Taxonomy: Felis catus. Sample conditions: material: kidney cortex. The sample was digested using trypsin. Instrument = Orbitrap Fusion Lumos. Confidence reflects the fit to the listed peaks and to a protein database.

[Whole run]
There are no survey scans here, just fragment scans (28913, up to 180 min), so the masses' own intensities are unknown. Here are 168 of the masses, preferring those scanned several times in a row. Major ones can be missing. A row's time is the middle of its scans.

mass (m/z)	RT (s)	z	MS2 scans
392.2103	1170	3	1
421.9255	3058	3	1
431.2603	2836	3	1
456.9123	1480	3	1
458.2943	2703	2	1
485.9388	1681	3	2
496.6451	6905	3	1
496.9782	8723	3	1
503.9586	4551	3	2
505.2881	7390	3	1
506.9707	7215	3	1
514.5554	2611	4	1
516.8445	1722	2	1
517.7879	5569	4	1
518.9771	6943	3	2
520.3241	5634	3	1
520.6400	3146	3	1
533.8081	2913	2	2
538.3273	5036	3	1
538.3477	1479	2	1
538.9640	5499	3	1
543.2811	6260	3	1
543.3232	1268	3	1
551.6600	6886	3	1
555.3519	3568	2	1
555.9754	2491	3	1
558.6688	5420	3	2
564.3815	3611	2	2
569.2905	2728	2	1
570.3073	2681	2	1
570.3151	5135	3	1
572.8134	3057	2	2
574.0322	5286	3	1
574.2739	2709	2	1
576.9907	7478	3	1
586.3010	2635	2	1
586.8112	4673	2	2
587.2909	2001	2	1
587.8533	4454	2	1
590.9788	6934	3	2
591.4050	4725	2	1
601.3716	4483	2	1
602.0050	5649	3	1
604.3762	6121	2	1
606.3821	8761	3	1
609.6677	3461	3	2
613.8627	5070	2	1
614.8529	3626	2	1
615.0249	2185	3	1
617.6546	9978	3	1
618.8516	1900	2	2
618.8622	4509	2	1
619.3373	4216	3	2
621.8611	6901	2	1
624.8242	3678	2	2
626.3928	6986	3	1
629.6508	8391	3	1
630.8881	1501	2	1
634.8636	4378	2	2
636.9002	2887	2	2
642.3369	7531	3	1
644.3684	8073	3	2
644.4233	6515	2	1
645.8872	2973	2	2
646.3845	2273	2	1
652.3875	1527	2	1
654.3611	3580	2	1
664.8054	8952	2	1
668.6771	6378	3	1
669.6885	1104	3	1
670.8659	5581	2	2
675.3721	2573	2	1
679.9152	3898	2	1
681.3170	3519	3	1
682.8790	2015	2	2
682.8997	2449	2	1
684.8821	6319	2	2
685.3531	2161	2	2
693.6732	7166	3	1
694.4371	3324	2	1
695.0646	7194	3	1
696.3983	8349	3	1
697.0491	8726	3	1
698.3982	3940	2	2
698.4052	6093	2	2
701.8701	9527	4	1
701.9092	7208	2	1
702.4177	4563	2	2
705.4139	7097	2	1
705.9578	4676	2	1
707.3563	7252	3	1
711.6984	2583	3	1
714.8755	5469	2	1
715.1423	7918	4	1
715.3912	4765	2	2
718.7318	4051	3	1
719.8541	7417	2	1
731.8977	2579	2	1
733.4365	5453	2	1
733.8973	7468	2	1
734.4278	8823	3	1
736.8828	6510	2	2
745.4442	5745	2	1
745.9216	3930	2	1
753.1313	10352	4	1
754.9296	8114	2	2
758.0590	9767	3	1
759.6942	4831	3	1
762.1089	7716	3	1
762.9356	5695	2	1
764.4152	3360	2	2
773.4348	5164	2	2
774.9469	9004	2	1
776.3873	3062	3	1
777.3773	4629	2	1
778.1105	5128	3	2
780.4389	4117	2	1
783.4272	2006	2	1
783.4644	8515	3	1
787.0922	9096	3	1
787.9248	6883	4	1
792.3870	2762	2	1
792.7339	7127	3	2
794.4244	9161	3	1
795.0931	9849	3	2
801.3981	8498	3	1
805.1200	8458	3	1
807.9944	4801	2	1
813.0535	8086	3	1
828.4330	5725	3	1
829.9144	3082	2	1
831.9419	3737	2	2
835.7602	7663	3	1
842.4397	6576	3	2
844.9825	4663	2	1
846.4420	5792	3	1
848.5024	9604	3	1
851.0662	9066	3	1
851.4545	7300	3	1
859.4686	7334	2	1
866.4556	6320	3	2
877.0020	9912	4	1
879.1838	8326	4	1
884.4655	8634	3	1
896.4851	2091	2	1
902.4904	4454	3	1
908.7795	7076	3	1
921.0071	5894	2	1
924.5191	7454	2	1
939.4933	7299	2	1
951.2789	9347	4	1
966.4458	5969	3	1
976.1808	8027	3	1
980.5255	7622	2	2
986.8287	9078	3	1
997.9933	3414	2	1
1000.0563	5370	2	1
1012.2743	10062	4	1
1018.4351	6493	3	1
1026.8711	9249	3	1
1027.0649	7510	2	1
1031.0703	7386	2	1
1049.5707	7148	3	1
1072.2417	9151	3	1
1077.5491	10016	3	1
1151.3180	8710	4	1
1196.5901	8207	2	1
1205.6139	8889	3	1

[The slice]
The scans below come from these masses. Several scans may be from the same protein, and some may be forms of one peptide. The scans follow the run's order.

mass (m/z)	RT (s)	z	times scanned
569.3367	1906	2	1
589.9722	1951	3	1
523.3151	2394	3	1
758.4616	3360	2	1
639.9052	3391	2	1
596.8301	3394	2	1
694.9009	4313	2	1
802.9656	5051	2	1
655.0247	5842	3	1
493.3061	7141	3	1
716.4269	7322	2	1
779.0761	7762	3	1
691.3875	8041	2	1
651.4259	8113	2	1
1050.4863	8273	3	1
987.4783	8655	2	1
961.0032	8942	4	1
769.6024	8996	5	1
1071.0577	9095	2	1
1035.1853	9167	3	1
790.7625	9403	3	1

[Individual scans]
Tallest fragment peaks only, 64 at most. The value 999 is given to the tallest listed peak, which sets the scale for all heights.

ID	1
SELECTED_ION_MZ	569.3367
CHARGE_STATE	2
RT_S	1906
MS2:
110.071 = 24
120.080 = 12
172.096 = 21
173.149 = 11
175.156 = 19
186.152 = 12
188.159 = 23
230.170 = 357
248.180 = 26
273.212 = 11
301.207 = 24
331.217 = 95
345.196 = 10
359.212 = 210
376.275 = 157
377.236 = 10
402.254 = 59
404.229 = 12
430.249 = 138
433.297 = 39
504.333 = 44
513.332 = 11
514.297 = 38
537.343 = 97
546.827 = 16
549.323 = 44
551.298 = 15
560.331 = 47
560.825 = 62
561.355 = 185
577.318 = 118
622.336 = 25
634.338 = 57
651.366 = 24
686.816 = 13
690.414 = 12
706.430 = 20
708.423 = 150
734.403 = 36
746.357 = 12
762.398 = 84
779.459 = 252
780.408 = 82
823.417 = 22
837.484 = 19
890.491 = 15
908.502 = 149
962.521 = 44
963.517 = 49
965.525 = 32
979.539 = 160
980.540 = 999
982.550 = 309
Sequences that fit:
  (tmt)-EAFGGAK(tmt) (95%)
Source protein: Pentraxin (PTX) domain-containing protein (NPTXR, A0ABI8A8V2)
Fragment matches: 376.275 [y1 +K(tmt)], 504.333 [y3 +GA], 561.355 [y4 +G], 708.423 [y5 +F], 779.459 [y6 +A], 359.212 [b1 +(tmt)-E], 430.249 [b2 +A], 577.318 [b3 +F], 634.338 [b4 +G], 762.398 [b6 +GA], 331.217 [a1], 402.254 [a2], 549.323 [a3], 734.403 [a6], 560.331 [parent-18^2], 560.825 [parent-17^2], 120.080 [imm. F], 230.170 [tag ion]

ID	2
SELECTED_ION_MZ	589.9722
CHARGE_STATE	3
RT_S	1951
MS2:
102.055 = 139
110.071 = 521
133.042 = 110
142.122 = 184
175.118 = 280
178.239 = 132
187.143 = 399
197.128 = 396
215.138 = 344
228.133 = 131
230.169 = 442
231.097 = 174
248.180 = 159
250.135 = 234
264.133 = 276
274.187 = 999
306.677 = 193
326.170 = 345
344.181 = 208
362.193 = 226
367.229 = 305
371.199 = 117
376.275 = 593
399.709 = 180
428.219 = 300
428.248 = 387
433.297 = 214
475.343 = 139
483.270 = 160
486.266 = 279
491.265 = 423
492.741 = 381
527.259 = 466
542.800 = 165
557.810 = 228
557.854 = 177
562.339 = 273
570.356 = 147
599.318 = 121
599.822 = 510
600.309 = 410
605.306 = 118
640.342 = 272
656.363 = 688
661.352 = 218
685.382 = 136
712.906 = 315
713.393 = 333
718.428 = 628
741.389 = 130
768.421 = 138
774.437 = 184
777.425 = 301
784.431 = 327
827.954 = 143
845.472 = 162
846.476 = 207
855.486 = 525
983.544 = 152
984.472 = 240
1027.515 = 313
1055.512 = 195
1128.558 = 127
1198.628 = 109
Sequences that fit:
  (tmt)-HC(cam)LTGGEALNPDVR (99%)
Source protein: medium-chain acyl-CoA ligase (ACSM3, A0ABI7Z5K8)
Fragment matches: 175.118 [y1 +R], 274.187 [y2 +V], 486.266 [y4 +PD], 600.309 [y5 +N], 713.393 [y6 +L], 784.431 [y7 +A], 1027.515 [y10 +GGE], 1128.558 [y11 +T], 367.229 [b1 +(tmt)-H], 527.259 [b2 +C(cam)], 264.133 [b2^2], 640.342 [b3 +L], 741.389 [b4 +T], 371.199 [b4^2], 399.709 [b5^2 +G], 428.219 [b6^2 +G], 984.472 [b7 +E], 492.741 [b7^2], 1055.512 [b8 +A], 362.193 [b4-18^2], 102.055 [imm. E], 110.071 [imm. H], 133.042 [imm. C(cam)], 230.169 [tag ion]

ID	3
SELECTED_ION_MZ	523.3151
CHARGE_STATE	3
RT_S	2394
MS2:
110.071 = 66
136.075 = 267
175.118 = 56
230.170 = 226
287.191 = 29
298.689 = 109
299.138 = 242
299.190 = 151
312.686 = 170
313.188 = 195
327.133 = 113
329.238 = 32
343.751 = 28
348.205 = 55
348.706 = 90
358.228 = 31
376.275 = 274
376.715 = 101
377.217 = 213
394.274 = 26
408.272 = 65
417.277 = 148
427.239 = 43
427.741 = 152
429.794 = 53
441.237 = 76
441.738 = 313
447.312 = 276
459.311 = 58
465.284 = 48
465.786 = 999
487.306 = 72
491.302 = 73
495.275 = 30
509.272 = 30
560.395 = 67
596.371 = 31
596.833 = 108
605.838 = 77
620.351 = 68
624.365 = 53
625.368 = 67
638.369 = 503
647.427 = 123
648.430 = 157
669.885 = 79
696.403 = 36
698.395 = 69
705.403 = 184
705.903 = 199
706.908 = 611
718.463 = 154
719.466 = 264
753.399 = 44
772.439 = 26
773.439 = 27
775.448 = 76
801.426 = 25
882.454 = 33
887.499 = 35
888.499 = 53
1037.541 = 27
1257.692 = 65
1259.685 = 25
Sequences that fit:
  (tmt)-VK(tmt)EN(deam)FDK(tmt) (99%)
Source protein: Retinol binding protein 4 (RBP4, M5AXY1)
Fragment matches: 376.275 [y1 +K(tmt)], 491.302 [y2 +D], 638.369 [y3 +F], 753.399 [y4 +N(deam)], 620.351 [y6^2 +K(tmt)E], 329.238 [b1 +(tmt)-V], 343.751 [b2^2 +K(tmt)], 408.272 [b3^2 +E], 465.786 [b4^2 +N(deam)], 596.833 [b6^2 +FD], 230.170 [tag ion]

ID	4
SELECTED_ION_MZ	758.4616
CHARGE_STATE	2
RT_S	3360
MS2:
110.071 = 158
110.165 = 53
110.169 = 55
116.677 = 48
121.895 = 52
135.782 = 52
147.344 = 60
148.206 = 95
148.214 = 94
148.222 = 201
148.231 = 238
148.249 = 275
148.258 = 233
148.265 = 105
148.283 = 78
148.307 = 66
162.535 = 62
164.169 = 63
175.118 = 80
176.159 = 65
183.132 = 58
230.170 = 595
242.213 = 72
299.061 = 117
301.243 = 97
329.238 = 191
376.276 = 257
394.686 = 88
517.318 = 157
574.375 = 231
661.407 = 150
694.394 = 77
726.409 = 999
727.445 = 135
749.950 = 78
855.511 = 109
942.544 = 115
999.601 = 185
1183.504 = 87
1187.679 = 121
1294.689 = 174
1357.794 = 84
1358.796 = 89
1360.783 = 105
Sequences that fit:
  (tmt)-VTSPLQSPTK(tmt) (99%)
Source protein: Pleckstrin homology domain containing A7 (PLEKHA5, A0ABI7XND1)
Fragment matches: 376.276 [y1 +K(tmt)], 574.375 [y3 +PT], 661.407 [y4 +S], 999.601 [y7 +PLQ], 1187.679 [y9 +TS], 329.238 [b1 +(tmt)-V], 517.318 [b3 +TS], 855.511 [b6 +PLQ], 942.544 [b7 +S], 301.243 [a1], 749.950 [parent-17^2], 230.170 [tag ion]

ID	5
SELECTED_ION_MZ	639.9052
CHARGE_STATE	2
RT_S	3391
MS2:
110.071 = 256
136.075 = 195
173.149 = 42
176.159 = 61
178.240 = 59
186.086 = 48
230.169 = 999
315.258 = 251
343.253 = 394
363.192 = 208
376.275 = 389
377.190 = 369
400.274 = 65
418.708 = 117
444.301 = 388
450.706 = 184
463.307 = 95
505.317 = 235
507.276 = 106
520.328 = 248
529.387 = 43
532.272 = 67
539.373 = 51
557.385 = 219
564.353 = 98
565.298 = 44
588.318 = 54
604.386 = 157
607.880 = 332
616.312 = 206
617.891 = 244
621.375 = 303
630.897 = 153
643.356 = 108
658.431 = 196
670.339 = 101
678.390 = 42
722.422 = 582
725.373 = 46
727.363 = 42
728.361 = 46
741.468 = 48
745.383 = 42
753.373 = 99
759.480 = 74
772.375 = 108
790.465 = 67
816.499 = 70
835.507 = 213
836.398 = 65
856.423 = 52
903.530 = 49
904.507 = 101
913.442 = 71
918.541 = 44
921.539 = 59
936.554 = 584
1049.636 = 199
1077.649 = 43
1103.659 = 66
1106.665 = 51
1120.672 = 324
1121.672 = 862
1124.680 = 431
Sequences that fit:
  (tmt)-LTITTGSK(tmt) (99%)
Source protein: Fatty acid-binding protein, liver (FABP1, A0ABI7W3B5)
Fragment matches: 376.275 [y1 +K(tmt)], 463.307 [y2 +S], 520.328 [y3 +G], 621.375 [y4 +T], 722.422 [y5 +T], 835.507 [y6 +I], 936.554 [y7 +T], 343.253 [b1 +(tmt)-L], 444.301 [b2 +T], 557.385 [b3 +I], 658.431 [b4 +T], 759.480 [b5 +T], 816.499 [b6 +G], 903.530 [b7 +S], 918.541 [y7-18], 539.373 [b3-18], 741.468 [b5-18], 315.258 [a1], 529.387 [a3], 630.897 [parent-18^2], 230.169 [tag ion]

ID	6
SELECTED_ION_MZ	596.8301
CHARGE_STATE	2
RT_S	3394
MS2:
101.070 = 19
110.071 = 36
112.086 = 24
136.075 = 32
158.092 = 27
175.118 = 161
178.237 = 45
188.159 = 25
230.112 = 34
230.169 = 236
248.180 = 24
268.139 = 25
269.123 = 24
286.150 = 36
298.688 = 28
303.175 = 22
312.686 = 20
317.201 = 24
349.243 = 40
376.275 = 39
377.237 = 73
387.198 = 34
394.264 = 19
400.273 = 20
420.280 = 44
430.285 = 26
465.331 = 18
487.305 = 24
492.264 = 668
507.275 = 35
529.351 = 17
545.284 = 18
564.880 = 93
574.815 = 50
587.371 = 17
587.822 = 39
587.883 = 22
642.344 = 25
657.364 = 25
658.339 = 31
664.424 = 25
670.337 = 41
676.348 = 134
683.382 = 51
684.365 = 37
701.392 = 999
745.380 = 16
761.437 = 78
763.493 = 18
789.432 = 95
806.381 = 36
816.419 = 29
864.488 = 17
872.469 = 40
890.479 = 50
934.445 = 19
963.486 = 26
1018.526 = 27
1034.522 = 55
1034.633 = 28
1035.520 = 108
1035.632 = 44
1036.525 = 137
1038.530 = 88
Sequences that fit:
  (tmt)-FDPSLTQR (99%)
Source protein: Serpin domain-containing protein (SERPINF2, A0ABI8AJH7)
Fragment matches: 175.118 [y1 +R], 303.175 [y2 +Q], 701.392 [y6], 816.419 [y7 +D], 377.237 [b1 +(tmt)-F], 492.264 [b2 +D], 676.348 [b4 +PS], 789.432 [b5 +L], 890.479 [b6 +T], 158.092 [y1-17], 286.150 [y2-17], 387.198 [y3-17], 683.382 [y6-18], 684.365 [y6-17], 658.339 [b4-18], 872.469 [b6-18], 349.243 [a1], 761.437 [a5], 587.822 [parent-18^2], 230.112 [TQ internal], 101.070 [imm. Q], 112.086 [imm. R-17], 230.169 [tag ion]

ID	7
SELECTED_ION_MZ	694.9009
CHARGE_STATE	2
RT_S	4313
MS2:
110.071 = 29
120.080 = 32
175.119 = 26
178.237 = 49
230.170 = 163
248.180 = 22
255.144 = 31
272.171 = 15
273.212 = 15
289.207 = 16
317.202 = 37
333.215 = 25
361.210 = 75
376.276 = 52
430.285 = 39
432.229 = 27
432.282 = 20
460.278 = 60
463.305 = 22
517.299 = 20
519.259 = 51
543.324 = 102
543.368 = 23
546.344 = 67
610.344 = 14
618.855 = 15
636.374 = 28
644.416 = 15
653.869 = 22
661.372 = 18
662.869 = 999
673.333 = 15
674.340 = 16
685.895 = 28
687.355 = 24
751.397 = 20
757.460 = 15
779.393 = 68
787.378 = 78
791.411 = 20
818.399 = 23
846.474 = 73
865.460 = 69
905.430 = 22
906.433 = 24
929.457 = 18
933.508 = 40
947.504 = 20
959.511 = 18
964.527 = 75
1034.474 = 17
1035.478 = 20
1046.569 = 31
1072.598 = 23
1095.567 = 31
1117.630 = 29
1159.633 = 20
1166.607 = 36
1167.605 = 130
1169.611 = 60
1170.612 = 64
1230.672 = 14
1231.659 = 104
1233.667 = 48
Sequences that fit:
  (tmt)-SIITSDSLAPR (99%)
Source protein: medium-chain acyl-CoA ligase (ACSM3, A0ABI7Z5K8)
Fragment matches: 175.119 [y1 +R], 272.171 [y2 +P], 543.324 [y5 +SLA], 959.511 [y9], 1072.598 [y10 +I], 317.202 [b1 +(tmt)-S], 430.285 [b2 +I], 543.368 [b3 +I], 644.416 [b4 +T], 846.474 [b6 +SD], 933.508 [b7 +S], 1117.630 [b9 +LA], 255.144 [y2-17], 289.207 [a1], 685.895 [parent-18^2], 230.170 [tag ion]
Likely also present: (tmt)-MVGFDM(ox)SK(tmt), charge 2, m/z 694.87; its peaks: 376.276 [y1], 460.278 [b2], 463.305 [y2], 517.299 [b3], 610.344 [y3], 779.393 [b5], 929.457 [y6]

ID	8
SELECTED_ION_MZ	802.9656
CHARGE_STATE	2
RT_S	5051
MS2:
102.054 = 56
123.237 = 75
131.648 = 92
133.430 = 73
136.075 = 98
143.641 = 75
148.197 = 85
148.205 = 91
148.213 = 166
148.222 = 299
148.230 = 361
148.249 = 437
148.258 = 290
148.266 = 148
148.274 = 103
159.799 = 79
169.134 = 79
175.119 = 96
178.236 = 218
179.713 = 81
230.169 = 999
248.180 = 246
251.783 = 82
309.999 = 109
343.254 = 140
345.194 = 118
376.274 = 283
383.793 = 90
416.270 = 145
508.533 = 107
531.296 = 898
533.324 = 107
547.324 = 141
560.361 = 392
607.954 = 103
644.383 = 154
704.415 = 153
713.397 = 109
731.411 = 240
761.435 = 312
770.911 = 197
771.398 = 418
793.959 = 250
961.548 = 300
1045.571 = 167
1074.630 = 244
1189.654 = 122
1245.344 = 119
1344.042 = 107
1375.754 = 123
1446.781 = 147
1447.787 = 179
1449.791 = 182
Sequences that fit:
  (tmt)-SVDISLGGSPSK(tmt) (99%)
Source protein: Pleckstrin homology domain containing A7 (PLEKHA5, A0ABI7XND1)
Fragment matches: 376.274 [y1 +K(tmt)], 560.361 [y3 +PS], 704.415 [y5 +GS], 761.435 [y6 +G], 961.548 [y8 +SL], 1074.630 [y9 +I], 1189.654 [y10 +D], 416.270 [b2 +(tmt)-SV], 531.296 [b3 +D], 644.383 [b4 +I], 731.411 [b5 +S], 1045.571 [b9], 713.397 [b5-18], 793.959 [parent-18^2], 230.169 [tag ion]

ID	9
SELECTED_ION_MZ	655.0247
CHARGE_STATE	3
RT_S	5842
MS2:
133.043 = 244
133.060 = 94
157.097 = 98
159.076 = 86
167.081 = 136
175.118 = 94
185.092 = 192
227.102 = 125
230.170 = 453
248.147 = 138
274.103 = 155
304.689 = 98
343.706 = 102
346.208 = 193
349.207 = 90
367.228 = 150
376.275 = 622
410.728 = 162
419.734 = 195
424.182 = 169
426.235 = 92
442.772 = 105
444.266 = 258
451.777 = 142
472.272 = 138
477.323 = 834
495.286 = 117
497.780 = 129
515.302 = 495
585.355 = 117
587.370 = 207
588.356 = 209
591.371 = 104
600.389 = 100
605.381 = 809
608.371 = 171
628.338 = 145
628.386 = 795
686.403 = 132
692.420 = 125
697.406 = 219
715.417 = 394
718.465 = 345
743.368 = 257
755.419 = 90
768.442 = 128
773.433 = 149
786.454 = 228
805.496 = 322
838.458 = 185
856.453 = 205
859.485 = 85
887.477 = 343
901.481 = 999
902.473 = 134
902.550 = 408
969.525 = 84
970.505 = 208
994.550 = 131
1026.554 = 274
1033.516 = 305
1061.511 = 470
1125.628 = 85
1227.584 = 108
Sequences that fit:
  (tmt)-VDAISADC(cam)PSLQTK(tmt) (99%)
Source protein: medium-chain acyl-CoA ligase (ACSM3, A0ABI7Z5K8)
Fragment matches: 376.275 [y1 +K(tmt)], 477.323 [y2 +T], 605.381 [y3 +Q], 718.465 [y4 +L], 805.496 [y5 +S], 902.550 [y6 +P], 451.777 [y6^2], 444.266 [b2 +(tmt)-VD], 515.302 [b3 +A], 628.386 [b4 +I], 715.417 [b5 +S], 786.454 [b6 +A], 901.481 [b7 +D], 1061.511 [b8 +C(cam)], 587.370 [y3-18], 588.356 [y3-17], 442.772 [y6-18^2], 697.406 [b5-18], 768.442 [b6-18], 1227.584 [b10-18], 600.389 [a4], 1033.516 [a8], 157.097 [PS-28 internal], 159.076 [SA internal], 167.081 [PS-18 internal], 185.092 [PS internal], 274.103 [SAD internal], 426.235 [PSLQ internal], 133.043 [imm. C(cam)], 230.170 [tag ion]

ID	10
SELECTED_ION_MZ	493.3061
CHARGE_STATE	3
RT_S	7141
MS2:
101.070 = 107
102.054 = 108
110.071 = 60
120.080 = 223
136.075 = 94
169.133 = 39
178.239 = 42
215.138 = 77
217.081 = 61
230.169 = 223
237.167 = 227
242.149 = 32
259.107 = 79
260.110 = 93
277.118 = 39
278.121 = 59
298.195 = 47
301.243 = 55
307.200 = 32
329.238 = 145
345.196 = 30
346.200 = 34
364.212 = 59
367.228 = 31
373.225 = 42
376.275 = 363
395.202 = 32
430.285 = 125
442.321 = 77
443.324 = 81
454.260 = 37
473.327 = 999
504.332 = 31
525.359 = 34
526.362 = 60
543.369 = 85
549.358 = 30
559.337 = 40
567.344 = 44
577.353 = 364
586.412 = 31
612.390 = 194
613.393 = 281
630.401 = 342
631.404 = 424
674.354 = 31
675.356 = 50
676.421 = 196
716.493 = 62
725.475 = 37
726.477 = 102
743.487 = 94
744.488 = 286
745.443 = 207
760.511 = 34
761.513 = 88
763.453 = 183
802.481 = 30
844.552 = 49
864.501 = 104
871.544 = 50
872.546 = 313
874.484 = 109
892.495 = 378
Sequences that fit:
  (tmt)-VTFVSELPK(tmt) (99%)
Source protein: medium-chain acyl-CoA ligase (ACSM3, A0ABI7Z5K8)
Fragment matches: 376.275 [y1 +K(tmt)], 473.327 [y2 +P], 237.167 [y2^2], 586.412 [y3 +L], 802.481 [y5 +SE], 329.238 [b1 +(tmt)-V], 430.285 [b2 +T], 577.353 [b3 +F], 676.421 [b4 +V], 763.453 [b5 +S], 892.495 [b6 +E], 559.337 [b3-18], 745.443 [b5-18], 874.484 [b6-18], 301.243 [a1], 549.358 [a3], 864.501 [a6], 217.081 [SE internal], 102.054 [imm. E], 120.080 [imm. F], 230.169 [tag ion]

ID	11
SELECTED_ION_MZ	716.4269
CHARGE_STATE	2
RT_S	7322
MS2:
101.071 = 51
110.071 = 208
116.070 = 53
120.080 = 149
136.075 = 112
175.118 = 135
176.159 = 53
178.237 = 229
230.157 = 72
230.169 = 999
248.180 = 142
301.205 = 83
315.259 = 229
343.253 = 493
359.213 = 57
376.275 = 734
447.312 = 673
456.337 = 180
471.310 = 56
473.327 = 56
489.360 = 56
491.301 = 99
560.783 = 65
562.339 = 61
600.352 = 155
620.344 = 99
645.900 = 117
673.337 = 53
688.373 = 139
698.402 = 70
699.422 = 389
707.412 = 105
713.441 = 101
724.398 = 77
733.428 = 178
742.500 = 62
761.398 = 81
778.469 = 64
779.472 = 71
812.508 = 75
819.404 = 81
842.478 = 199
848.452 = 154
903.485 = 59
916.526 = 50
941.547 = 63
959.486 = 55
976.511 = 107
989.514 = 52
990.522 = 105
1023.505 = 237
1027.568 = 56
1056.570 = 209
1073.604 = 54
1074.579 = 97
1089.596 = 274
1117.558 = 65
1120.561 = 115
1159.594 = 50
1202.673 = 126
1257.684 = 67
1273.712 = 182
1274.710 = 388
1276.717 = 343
Sequences that fit:
  (tmt)-ILQDLEDK(tmt) (99%)
Source protein: Pleckstrin homology domain containing A7 (PLEKHA5, A0ABI7XND1)
Fragment matches: 376.275 [y1 +K(tmt)], 491.301 [y2 +D], 620.344 [y3 +E], 733.428 [y4 +L], 848.452 [y5 +D], 976.511 [y6 +Q], 1089.596 [y7 +L], 343.253 [b1 +(tmt)-I], 456.337 [b2 +L], 699.422 [b4 +QD], 812.508 [b5 +L], 941.547 [b6 +E], 1056.570 [b7 +D], 959.486 [y6-17], 315.259 [a1], 707.412 [parent-18^2], 101.071 [imm. Q], 230.169 [tag ion]

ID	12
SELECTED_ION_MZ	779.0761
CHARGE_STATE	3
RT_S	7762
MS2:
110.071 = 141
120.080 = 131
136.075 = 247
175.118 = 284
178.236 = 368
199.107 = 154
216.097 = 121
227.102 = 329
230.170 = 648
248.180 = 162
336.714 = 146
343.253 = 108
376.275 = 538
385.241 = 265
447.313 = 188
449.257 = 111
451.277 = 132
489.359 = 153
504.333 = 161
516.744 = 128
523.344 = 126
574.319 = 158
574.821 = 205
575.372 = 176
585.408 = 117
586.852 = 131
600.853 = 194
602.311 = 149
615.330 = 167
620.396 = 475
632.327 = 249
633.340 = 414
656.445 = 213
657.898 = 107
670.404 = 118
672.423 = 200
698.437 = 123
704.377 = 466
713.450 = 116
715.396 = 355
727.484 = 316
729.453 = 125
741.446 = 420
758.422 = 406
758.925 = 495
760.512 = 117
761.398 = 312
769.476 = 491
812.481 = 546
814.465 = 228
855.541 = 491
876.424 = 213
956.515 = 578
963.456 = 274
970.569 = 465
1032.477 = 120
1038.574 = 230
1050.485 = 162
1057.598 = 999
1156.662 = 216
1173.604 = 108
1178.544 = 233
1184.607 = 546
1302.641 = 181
Sequences that fit:
  (tmt)-DAWLVTEEEYTPPAGAK(tmt) (99%)
Source protein: Ecm29 proteasome adaptor and scaffold (ECPAS, A0ABI7WG39)
Fragment matches: 376.275 [y1 +K(tmt)], 447.313 [y2 +A], 504.333 [y3 +G], 575.372 [y4 +A], 672.423 [y5 +P], 336.714 [y5^2], 769.476 [y6 +P], 385.241 [y6^2], 602.311 [b3 +(tmt)-DAW], 715.396 [b4 +L], 814.465 [b5 +V], 1173.604 [b8 +TEE], 1302.641 [b9 +E], 574.319 [a3], 136.075 [imm. Y], 230.170 [tag ion]

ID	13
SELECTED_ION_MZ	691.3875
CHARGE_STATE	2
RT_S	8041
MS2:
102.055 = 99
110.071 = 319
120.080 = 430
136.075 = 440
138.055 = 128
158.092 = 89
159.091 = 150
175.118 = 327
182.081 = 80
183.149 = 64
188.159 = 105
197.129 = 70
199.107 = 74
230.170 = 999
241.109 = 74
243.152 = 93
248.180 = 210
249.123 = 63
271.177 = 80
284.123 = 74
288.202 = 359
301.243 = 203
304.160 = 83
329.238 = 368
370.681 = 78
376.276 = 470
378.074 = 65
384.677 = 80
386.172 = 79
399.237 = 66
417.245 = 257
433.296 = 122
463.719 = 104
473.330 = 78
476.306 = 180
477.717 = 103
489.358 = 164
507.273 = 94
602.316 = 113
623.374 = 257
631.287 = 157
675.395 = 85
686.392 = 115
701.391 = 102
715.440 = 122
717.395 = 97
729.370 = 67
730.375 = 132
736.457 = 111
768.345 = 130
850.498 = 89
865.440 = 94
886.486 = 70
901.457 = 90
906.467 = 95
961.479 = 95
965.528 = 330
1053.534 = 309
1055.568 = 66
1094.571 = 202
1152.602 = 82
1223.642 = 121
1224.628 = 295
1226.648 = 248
Sequences that fit:
  (tmt)-VFFINDELR (99%)
Source protein: Pleckstrin homology domain containing A7 (PLEKHA5, A0ABI7XND1)
Fragment matches: 175.118 [y1 +R], 288.202 [y2 +L], 417.245 [y3 +E], 906.467 [y7], 1053.534 [y8 +F], 329.238 [b1 +(tmt)-V], 476.306 [b2 +F], 623.374 [b3 +F], 736.457 [b4 +I], 850.498 [b5 +N], 965.528 [b6 +D], 1094.571 [b7 +E], 158.092 [y1-17], 271.177 [y2-17], 399.237 [y3-18], 301.243 [a1], 102.055 [imm. E], 120.080 [imm. F], 230.170 [tag ion]

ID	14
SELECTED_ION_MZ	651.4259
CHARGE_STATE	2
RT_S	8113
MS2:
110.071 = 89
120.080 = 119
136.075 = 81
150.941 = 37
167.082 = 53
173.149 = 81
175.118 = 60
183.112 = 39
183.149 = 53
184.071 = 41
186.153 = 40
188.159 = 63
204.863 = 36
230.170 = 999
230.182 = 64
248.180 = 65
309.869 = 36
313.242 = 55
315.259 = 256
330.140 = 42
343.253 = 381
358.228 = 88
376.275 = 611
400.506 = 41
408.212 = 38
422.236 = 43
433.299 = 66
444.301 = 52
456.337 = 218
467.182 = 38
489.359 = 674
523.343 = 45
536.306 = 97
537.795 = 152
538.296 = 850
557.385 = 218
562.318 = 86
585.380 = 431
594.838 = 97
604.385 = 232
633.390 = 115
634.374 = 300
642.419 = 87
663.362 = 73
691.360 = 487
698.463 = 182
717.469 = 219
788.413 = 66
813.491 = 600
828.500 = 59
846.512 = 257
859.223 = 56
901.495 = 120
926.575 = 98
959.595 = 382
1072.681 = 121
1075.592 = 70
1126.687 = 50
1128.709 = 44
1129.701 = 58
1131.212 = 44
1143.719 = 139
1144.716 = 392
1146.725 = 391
Sequences that fit:
  (tmt)-LLEIDLK(tmt) (99%)
Source protein: RRM domain-containing protein (SRSF6, A0ABI7YSI5)
Fragment matches: 376.275 [y1 +K(tmt)], 489.359 [y2 +L], 604.385 [y3 +D], 717.469 [y4 +I], 846.512 [y5 +E], 959.595 [y6 +L], 343.253 [b1 +(tmt)-L], 456.337 [b2 +L], 585.380 [b3 +E], 698.463 [b4 +I], 813.491 [b5 +D], 926.575 [b6 +L], 828.500 [y5-18], 315.259 [a1], 557.385 [a3], 642.419 [parent-18^2], 230.170 [tag ion]

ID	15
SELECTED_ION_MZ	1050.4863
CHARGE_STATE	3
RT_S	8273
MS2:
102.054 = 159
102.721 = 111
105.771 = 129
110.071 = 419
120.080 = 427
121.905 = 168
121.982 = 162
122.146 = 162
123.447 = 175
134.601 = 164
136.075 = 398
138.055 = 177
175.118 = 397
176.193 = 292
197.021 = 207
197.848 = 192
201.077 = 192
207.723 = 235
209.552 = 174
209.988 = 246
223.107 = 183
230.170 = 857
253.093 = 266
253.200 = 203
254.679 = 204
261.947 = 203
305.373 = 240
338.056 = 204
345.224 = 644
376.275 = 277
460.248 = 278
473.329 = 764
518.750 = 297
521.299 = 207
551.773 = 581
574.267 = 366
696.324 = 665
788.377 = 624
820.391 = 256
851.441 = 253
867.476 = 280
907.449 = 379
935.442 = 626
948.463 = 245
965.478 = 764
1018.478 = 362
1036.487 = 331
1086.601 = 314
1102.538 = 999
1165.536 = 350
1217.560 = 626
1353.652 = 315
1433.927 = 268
Sequences that fit:
  (tmt)-GWEEGFTEEGASYFIDHNQQTTAFR (90%)
Source protein: Pleckstrin homology domain containing A7 (PLEKHA5, A0ABI7XND1)
Fragment matches: 175.118 [y1 +R], 851.441 [y7], 965.478 [y8 +N], 1102.538 [y9 +H], 551.773 [y9^2], 1217.560 [y10 +D], 788.377 [b5], 935.442 [b6 +F], 1036.487 [b7 +T], 1165.536 [b8 +E], 1018.478 [b7-18], 907.449 [a6], 253.093 [DH internal], 102.054 [imm. E], 110.071 [imm. H], 120.080 [imm. F], 136.075 [imm. Y], 230.170 [tag ion]

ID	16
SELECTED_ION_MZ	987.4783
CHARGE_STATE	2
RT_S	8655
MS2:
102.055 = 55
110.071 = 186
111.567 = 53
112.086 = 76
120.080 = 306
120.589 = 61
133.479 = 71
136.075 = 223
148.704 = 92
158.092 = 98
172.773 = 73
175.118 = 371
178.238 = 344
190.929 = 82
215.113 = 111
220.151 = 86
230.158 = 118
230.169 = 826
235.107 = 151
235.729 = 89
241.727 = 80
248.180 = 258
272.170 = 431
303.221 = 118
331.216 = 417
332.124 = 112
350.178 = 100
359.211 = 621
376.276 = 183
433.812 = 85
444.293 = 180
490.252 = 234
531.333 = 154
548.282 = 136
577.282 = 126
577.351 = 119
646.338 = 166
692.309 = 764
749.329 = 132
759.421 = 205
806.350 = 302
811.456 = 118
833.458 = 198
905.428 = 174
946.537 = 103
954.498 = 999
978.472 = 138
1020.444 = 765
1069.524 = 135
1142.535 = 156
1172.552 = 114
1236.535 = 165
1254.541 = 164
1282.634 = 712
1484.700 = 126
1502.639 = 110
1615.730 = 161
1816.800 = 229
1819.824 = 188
Sequences that fit:
  (tmt)-EMSDGGVDFSFEVIGR (99%)
Source protein: alcohol dehydrogenase (ADH1C, A0ABI7ZWV5)
Fragment matches: 175.118 [y1 +R], 444.293 [y4 +VIG], 954.498 [y8], 1069.524 [y9 +D], 1282.634 [y12 +GGV], 1484.700 [y14 +SD], 1615.730 [y15 +M], 359.211 [b1 +(tmt)-E], 490.252 [b2 +M], 577.282 [b3 +S], 692.309 [b4 +D], 749.329 [b5 +G], 806.350 [b6 +G], 1020.444 [b8 +VD], 1254.541 [b10 +FS], 158.092 [y1-17], 215.113 [y2-17], 1236.535 [b10-18], 331.216 [a1], 978.472 [parent-18^2], 235.107 [FS internal], 102.055 [imm. E], 112.086 [imm. R-17], 120.080 [imm. F], 230.169 [tag ion]

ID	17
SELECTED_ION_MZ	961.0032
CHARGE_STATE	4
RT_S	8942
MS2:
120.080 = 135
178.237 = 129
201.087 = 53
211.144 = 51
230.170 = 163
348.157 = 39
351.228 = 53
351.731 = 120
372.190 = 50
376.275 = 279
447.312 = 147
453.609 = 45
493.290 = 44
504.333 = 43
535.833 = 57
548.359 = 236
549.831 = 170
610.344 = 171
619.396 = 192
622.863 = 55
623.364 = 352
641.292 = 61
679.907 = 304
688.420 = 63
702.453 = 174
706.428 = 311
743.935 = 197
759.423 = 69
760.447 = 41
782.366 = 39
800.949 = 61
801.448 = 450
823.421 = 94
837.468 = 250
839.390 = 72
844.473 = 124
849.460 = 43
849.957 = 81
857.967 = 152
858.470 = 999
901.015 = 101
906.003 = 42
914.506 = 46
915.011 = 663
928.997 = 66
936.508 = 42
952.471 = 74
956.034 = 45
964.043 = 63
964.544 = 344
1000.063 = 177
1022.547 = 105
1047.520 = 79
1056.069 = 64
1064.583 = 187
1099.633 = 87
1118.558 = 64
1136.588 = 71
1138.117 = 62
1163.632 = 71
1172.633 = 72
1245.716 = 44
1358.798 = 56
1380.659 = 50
Sequences that fit:
  (tmt)-K(tmt)DPEGLFLQDNIVAEFSVDENGQMSATAK(tmt) (99%)
Source protein: Retinol binding protein 4 (RBP4, M5AXY1)
Fragment matches: 376.275 [y1 +K(tmt)], 447.312 [y2 +A], 548.359 [y3 +T], 619.396 [y4 +A], 706.428 [y5 +S], 837.468 [y6 +M], 1022.547 [y8 +GQ], 1136.588 [y9 +N], 1380.659 [y11 +DE], 702.453 [b2 +(tmt)-K(tmt)D], 351.731 [b2^2], 493.290 [b5^2 +PEG], 549.831 [b6^2 +L], 1245.716 [b7 +F], 623.364 [b7^2], 1358.798 [b8 +L], 679.907 [b8^2], 743.935 [b9^2 +Q], 801.448 [b10^2 +D], 858.470 [b11^2 +N], 915.011 [b12^2 +I], 964.544 [b13^2 +V], 1000.063 [b14^2 +A], 1064.583 [b15^2 +E], 1138.117 [b16^2 +F], 688.420 [y5-18], 849.460 [b11-18^2], 849.957 [b11-17^2], 906.003 [b12-18^2], 956.034 [b13-17^2], 1056.069 [b15-17^2], 1172.633 [b17-18^2], 201.087 [AE internal], 348.157 [AEF internal], 120.080 [imm. F], 230.170 [tag ion]

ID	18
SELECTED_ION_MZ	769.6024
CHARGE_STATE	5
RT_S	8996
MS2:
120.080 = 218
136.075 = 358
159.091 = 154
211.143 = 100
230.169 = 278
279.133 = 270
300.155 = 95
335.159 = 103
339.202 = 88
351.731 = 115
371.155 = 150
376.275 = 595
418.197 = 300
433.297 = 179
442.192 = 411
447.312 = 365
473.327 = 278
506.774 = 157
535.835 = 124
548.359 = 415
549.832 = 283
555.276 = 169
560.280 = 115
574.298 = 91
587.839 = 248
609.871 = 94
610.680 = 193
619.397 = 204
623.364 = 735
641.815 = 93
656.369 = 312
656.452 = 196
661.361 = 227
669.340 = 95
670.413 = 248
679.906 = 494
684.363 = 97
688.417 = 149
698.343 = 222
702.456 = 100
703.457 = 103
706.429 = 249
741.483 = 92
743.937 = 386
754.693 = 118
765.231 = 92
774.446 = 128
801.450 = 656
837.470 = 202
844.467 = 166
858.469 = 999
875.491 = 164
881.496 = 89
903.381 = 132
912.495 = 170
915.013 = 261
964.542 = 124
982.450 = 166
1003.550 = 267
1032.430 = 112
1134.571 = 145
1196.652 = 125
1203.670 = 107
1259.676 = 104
Sequences that fit:
  (tmt)-K(tmt)DPEGLFLQDNIVAEFSVDEN(deam)GQMSATAK(tmt) selected as M+2 (85%)
  something else (15%)
Source protein: Retinol binding protein 4 (RBP4, M5AXY1)
Fragment matches: 376.275 [y1 +K(tmt)], 447.312 [y2 +A], 548.359 [y3 +T], 619.397 [y4 +A], 706.429 [y5 +S], 837.470 [y6 +M], 702.456 [b2 +(tmt)-K(tmt)D], 351.731 [b2^2], 549.832 [b6^2], 623.364 [b7^2 +F], 679.906 [b8^2 +L], 743.937 [b9^2 +Q], 801.450 [b10^2 +D], 858.469 [b11^2 +N], 915.013 [b12^2 +I], 964.542 [b13^2 +V], 688.417 [y5-18], 300.155 [EGL internal], 120.080 [imm. F], 230.169 [tag ion], 703.457 [b2+i]

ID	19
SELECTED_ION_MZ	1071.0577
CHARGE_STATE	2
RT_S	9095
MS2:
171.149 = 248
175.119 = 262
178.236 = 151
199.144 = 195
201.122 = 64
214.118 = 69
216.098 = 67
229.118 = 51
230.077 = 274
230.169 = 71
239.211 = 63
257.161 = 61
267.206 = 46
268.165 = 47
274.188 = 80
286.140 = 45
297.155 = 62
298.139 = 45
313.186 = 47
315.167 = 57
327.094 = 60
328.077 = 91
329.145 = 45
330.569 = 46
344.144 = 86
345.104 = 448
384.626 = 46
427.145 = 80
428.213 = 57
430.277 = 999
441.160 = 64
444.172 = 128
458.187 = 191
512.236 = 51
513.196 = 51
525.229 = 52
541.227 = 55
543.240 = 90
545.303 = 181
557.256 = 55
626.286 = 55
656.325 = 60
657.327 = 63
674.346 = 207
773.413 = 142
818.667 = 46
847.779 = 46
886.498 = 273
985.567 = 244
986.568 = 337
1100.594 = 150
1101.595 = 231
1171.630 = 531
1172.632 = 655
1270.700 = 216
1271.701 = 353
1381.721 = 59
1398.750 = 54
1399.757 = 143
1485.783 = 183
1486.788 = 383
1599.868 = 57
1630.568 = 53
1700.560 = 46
Sequences that fit:
  VVNDDLSQVADVLVEDGVVR (99%)
Source protein: Dihydropyrimidinase (DPYS, I4DDA6)
Fragment matches: 175.119 [y1 +R], 274.188 [y2 +V], 430.277 [y4 +GV], 545.303 [y5 +D], 674.346 [y6 +E], 773.413 [y7 +V], 886.498 [y8 +L], 985.567 [y9 +V], 1100.594 [y10 +D], 1171.630 [y11 +A], 1270.700 [y12 +V], 1398.750 [y13 +Q], 1485.783 [y14 +S], 199.144 [b2 +VV], 313.186 [b3 +N], 428.213 [b4 +D], 543.240 [b5 +D], 656.325 [b6 +L], 257.161 [y2-17], 1381.721 [y13-17], 525.229 [b5-18], 171.149 [a2], 201.122 [LS internal], 214.118 [VN internal], 216.098 [SQ internal], 229.118 [DL internal], 230.077 [ND internal], 286.140 [VAD internal], 297.155 [SQV-18 internal], 315.167 [SQV internal], 329.145 [VND internal], 344.144 [DDL internal], 345.104 [NDD internal], 444.172 [VNDD internal], 458.187 [NDDL internal], 1172.632 [y11+i]

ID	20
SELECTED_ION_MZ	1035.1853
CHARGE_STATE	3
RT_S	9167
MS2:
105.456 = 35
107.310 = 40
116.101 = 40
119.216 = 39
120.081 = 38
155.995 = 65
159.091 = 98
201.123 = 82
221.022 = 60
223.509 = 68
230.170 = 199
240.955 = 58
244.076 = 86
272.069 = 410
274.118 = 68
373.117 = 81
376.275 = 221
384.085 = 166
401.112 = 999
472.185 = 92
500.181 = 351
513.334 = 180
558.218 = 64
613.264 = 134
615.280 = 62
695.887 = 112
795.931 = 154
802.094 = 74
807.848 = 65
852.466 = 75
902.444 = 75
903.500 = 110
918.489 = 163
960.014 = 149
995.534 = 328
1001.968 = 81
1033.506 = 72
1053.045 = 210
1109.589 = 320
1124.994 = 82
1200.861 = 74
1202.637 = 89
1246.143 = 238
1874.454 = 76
Sequences that fit: unassigned

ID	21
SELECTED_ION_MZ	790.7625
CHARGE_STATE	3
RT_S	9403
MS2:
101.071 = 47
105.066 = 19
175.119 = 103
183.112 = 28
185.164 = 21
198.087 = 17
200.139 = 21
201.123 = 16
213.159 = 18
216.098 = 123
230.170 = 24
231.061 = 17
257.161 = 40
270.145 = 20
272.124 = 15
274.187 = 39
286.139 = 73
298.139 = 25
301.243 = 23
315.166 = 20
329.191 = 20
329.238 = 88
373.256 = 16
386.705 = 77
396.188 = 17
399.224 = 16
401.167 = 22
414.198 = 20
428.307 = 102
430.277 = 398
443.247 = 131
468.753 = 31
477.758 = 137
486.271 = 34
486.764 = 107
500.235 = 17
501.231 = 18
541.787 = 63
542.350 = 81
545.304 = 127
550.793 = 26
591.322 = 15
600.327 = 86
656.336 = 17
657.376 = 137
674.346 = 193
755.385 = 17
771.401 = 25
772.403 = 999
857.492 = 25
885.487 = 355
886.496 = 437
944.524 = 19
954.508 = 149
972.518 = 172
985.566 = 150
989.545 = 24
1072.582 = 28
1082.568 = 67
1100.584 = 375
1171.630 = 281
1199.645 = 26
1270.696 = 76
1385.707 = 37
Compared with scan 19, the neutral mass is about 229.16 Da heavier. Recurring here: scan 19's y1, y2, y4, y5, y6, y8, y9 and y11. Moved by the same mass: that scan's b2 to 428.307, b3 to 542.350, b4 to 657.376, b5 to 772.403, b6 to 885.487.
Sequences that fit:
  (tmt)-VVNDDLSQVADVLVEDGVVR (98%)
Source protein: Dihydropyrimidinase (DPYS, I4DDA6)
Fragment matches: 175.119 [y1 +R], 274.187 [y2 +V], 373.256 [y3 +V], 430.277 [y4 +G], 545.304 [y5 +D], 674.346 [y6 +E], 886.496 [y8 +LV], 985.566 [y9 +V], 1171.630 [y11 +AD], 329.238 [b1 +(tmt)-V], 428.307 [b2 +V], 542.350 [b3 +N], 657.376 [b4 +D], 772.403 [b5 +D], 885.487 [b6 +L], 972.518 [b7 +S], 1100.584 [b8 +Q], 1199.645 [b9 +V], 1385.707 [b11 +AD], 257.161 [y2-17], 656.336 [y6-18], 954.508 [b7-18], 1082.568 [b8-18], 301.243 [a1], 857.492 [a6], 944.524 [a7], 1072.582 [a8], 183.112 [LS-18 internal], 185.164 [VL-28 internal], 198.087 [SQ-18 internal], 201.123 [LS internal], 213.159 [VL internal], 216.098 [SQ internal], 231.061 [DD internal], 272.124 [DGV internal], 286.139 [VAD internal], 315.166 [SQV internal], 399.224 [ADVL internal], 401.167 [VEDG internal], 414.198 [QVAD internal], 101.071 [imm. Q], 230.170 [tag ion]

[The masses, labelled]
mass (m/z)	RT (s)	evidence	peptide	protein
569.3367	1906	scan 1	(tmt)-EAFGGAK(tmt)	NPTXR
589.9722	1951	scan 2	(tmt)-HC(cam)LTGGEALNPDVR	ACSM3
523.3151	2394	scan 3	(tmt)-VK(tmt)EN(deam)FDK(tmt)	RBP4
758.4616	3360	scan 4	(tmt)-VTSPLQSPTK(tmt)	PLEKHA5
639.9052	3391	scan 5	(tmt)-LTITTGSK(tmt)	FABP1
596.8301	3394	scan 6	(tmt)-FDPSLTQR	SERPINF2
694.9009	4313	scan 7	(tmt)-SIITSDSLAPR	ACSM3
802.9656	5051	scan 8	(tmt)-SVDISLGGSPSK(tmt)	PLEKHA5
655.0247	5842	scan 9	(tmt)-VDAISADC(cam)PSLQTK(tmt)	ACSM3
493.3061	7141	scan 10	(tmt)-VTFVSELPK(tmt)	ACSM3
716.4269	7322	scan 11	(tmt)-ILQDLEDK(tmt)	PLEKHA5
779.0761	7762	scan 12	(tmt)-DAWLVTEEEYTPPAGAK(tmt)	ECPAS
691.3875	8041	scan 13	(tmt)-VFFINDELR	PLEKHA5
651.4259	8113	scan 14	(tmt)-LLEIDLK(tmt)	SRSF6
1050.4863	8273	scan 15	(tmt)-GWEEGFTEEGASYFIDHNQQTTAFR	PLEKHA5
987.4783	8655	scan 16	(tmt)-EMSDGGVDFSFEVIGR	ADH1C
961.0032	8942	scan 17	(tmt)-K(tmt)DPEGLFLQDNIVAEFSVDENGQMSATAK(tmt)	RBP4
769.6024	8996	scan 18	(tmt)-K(tmt)DPEGLFLQDNIVAEFSVDEN(deam)GQMSATAK(tmt) selected as M+2	RBP4
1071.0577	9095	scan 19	VVNDDLSQVADVLVEDGVVR	DPYS
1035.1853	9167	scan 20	unassigned	-
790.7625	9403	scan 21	(tmt)-VVNDDLSQVADVLVEDGVVR	DPYS

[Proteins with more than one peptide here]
- Scans 2, 7, 9 and 10: 4 peptides of medium-chain acyl-CoA ligase (ACSM3, A0ABI7Z5K8). These scans cover residues 176-200, 353-366 and 564-572 of its 599 residues.
- Scans 3, 17 and 18: 2 peptides of Retinol binding protein 4 (RBP4, M5AXY1). These scans cover residues 29-35 and 48-76 of its 201 residues.
- Scans 4, 8, 11, 13 and 15: 5 peptides of Pleckstrin homology domain containing A7 (PLEKHA5, A0ABI7XND1). These scans cover residues 72-80, 106-130, 651-662, 751-758 and 948-957 of its 1344 residues.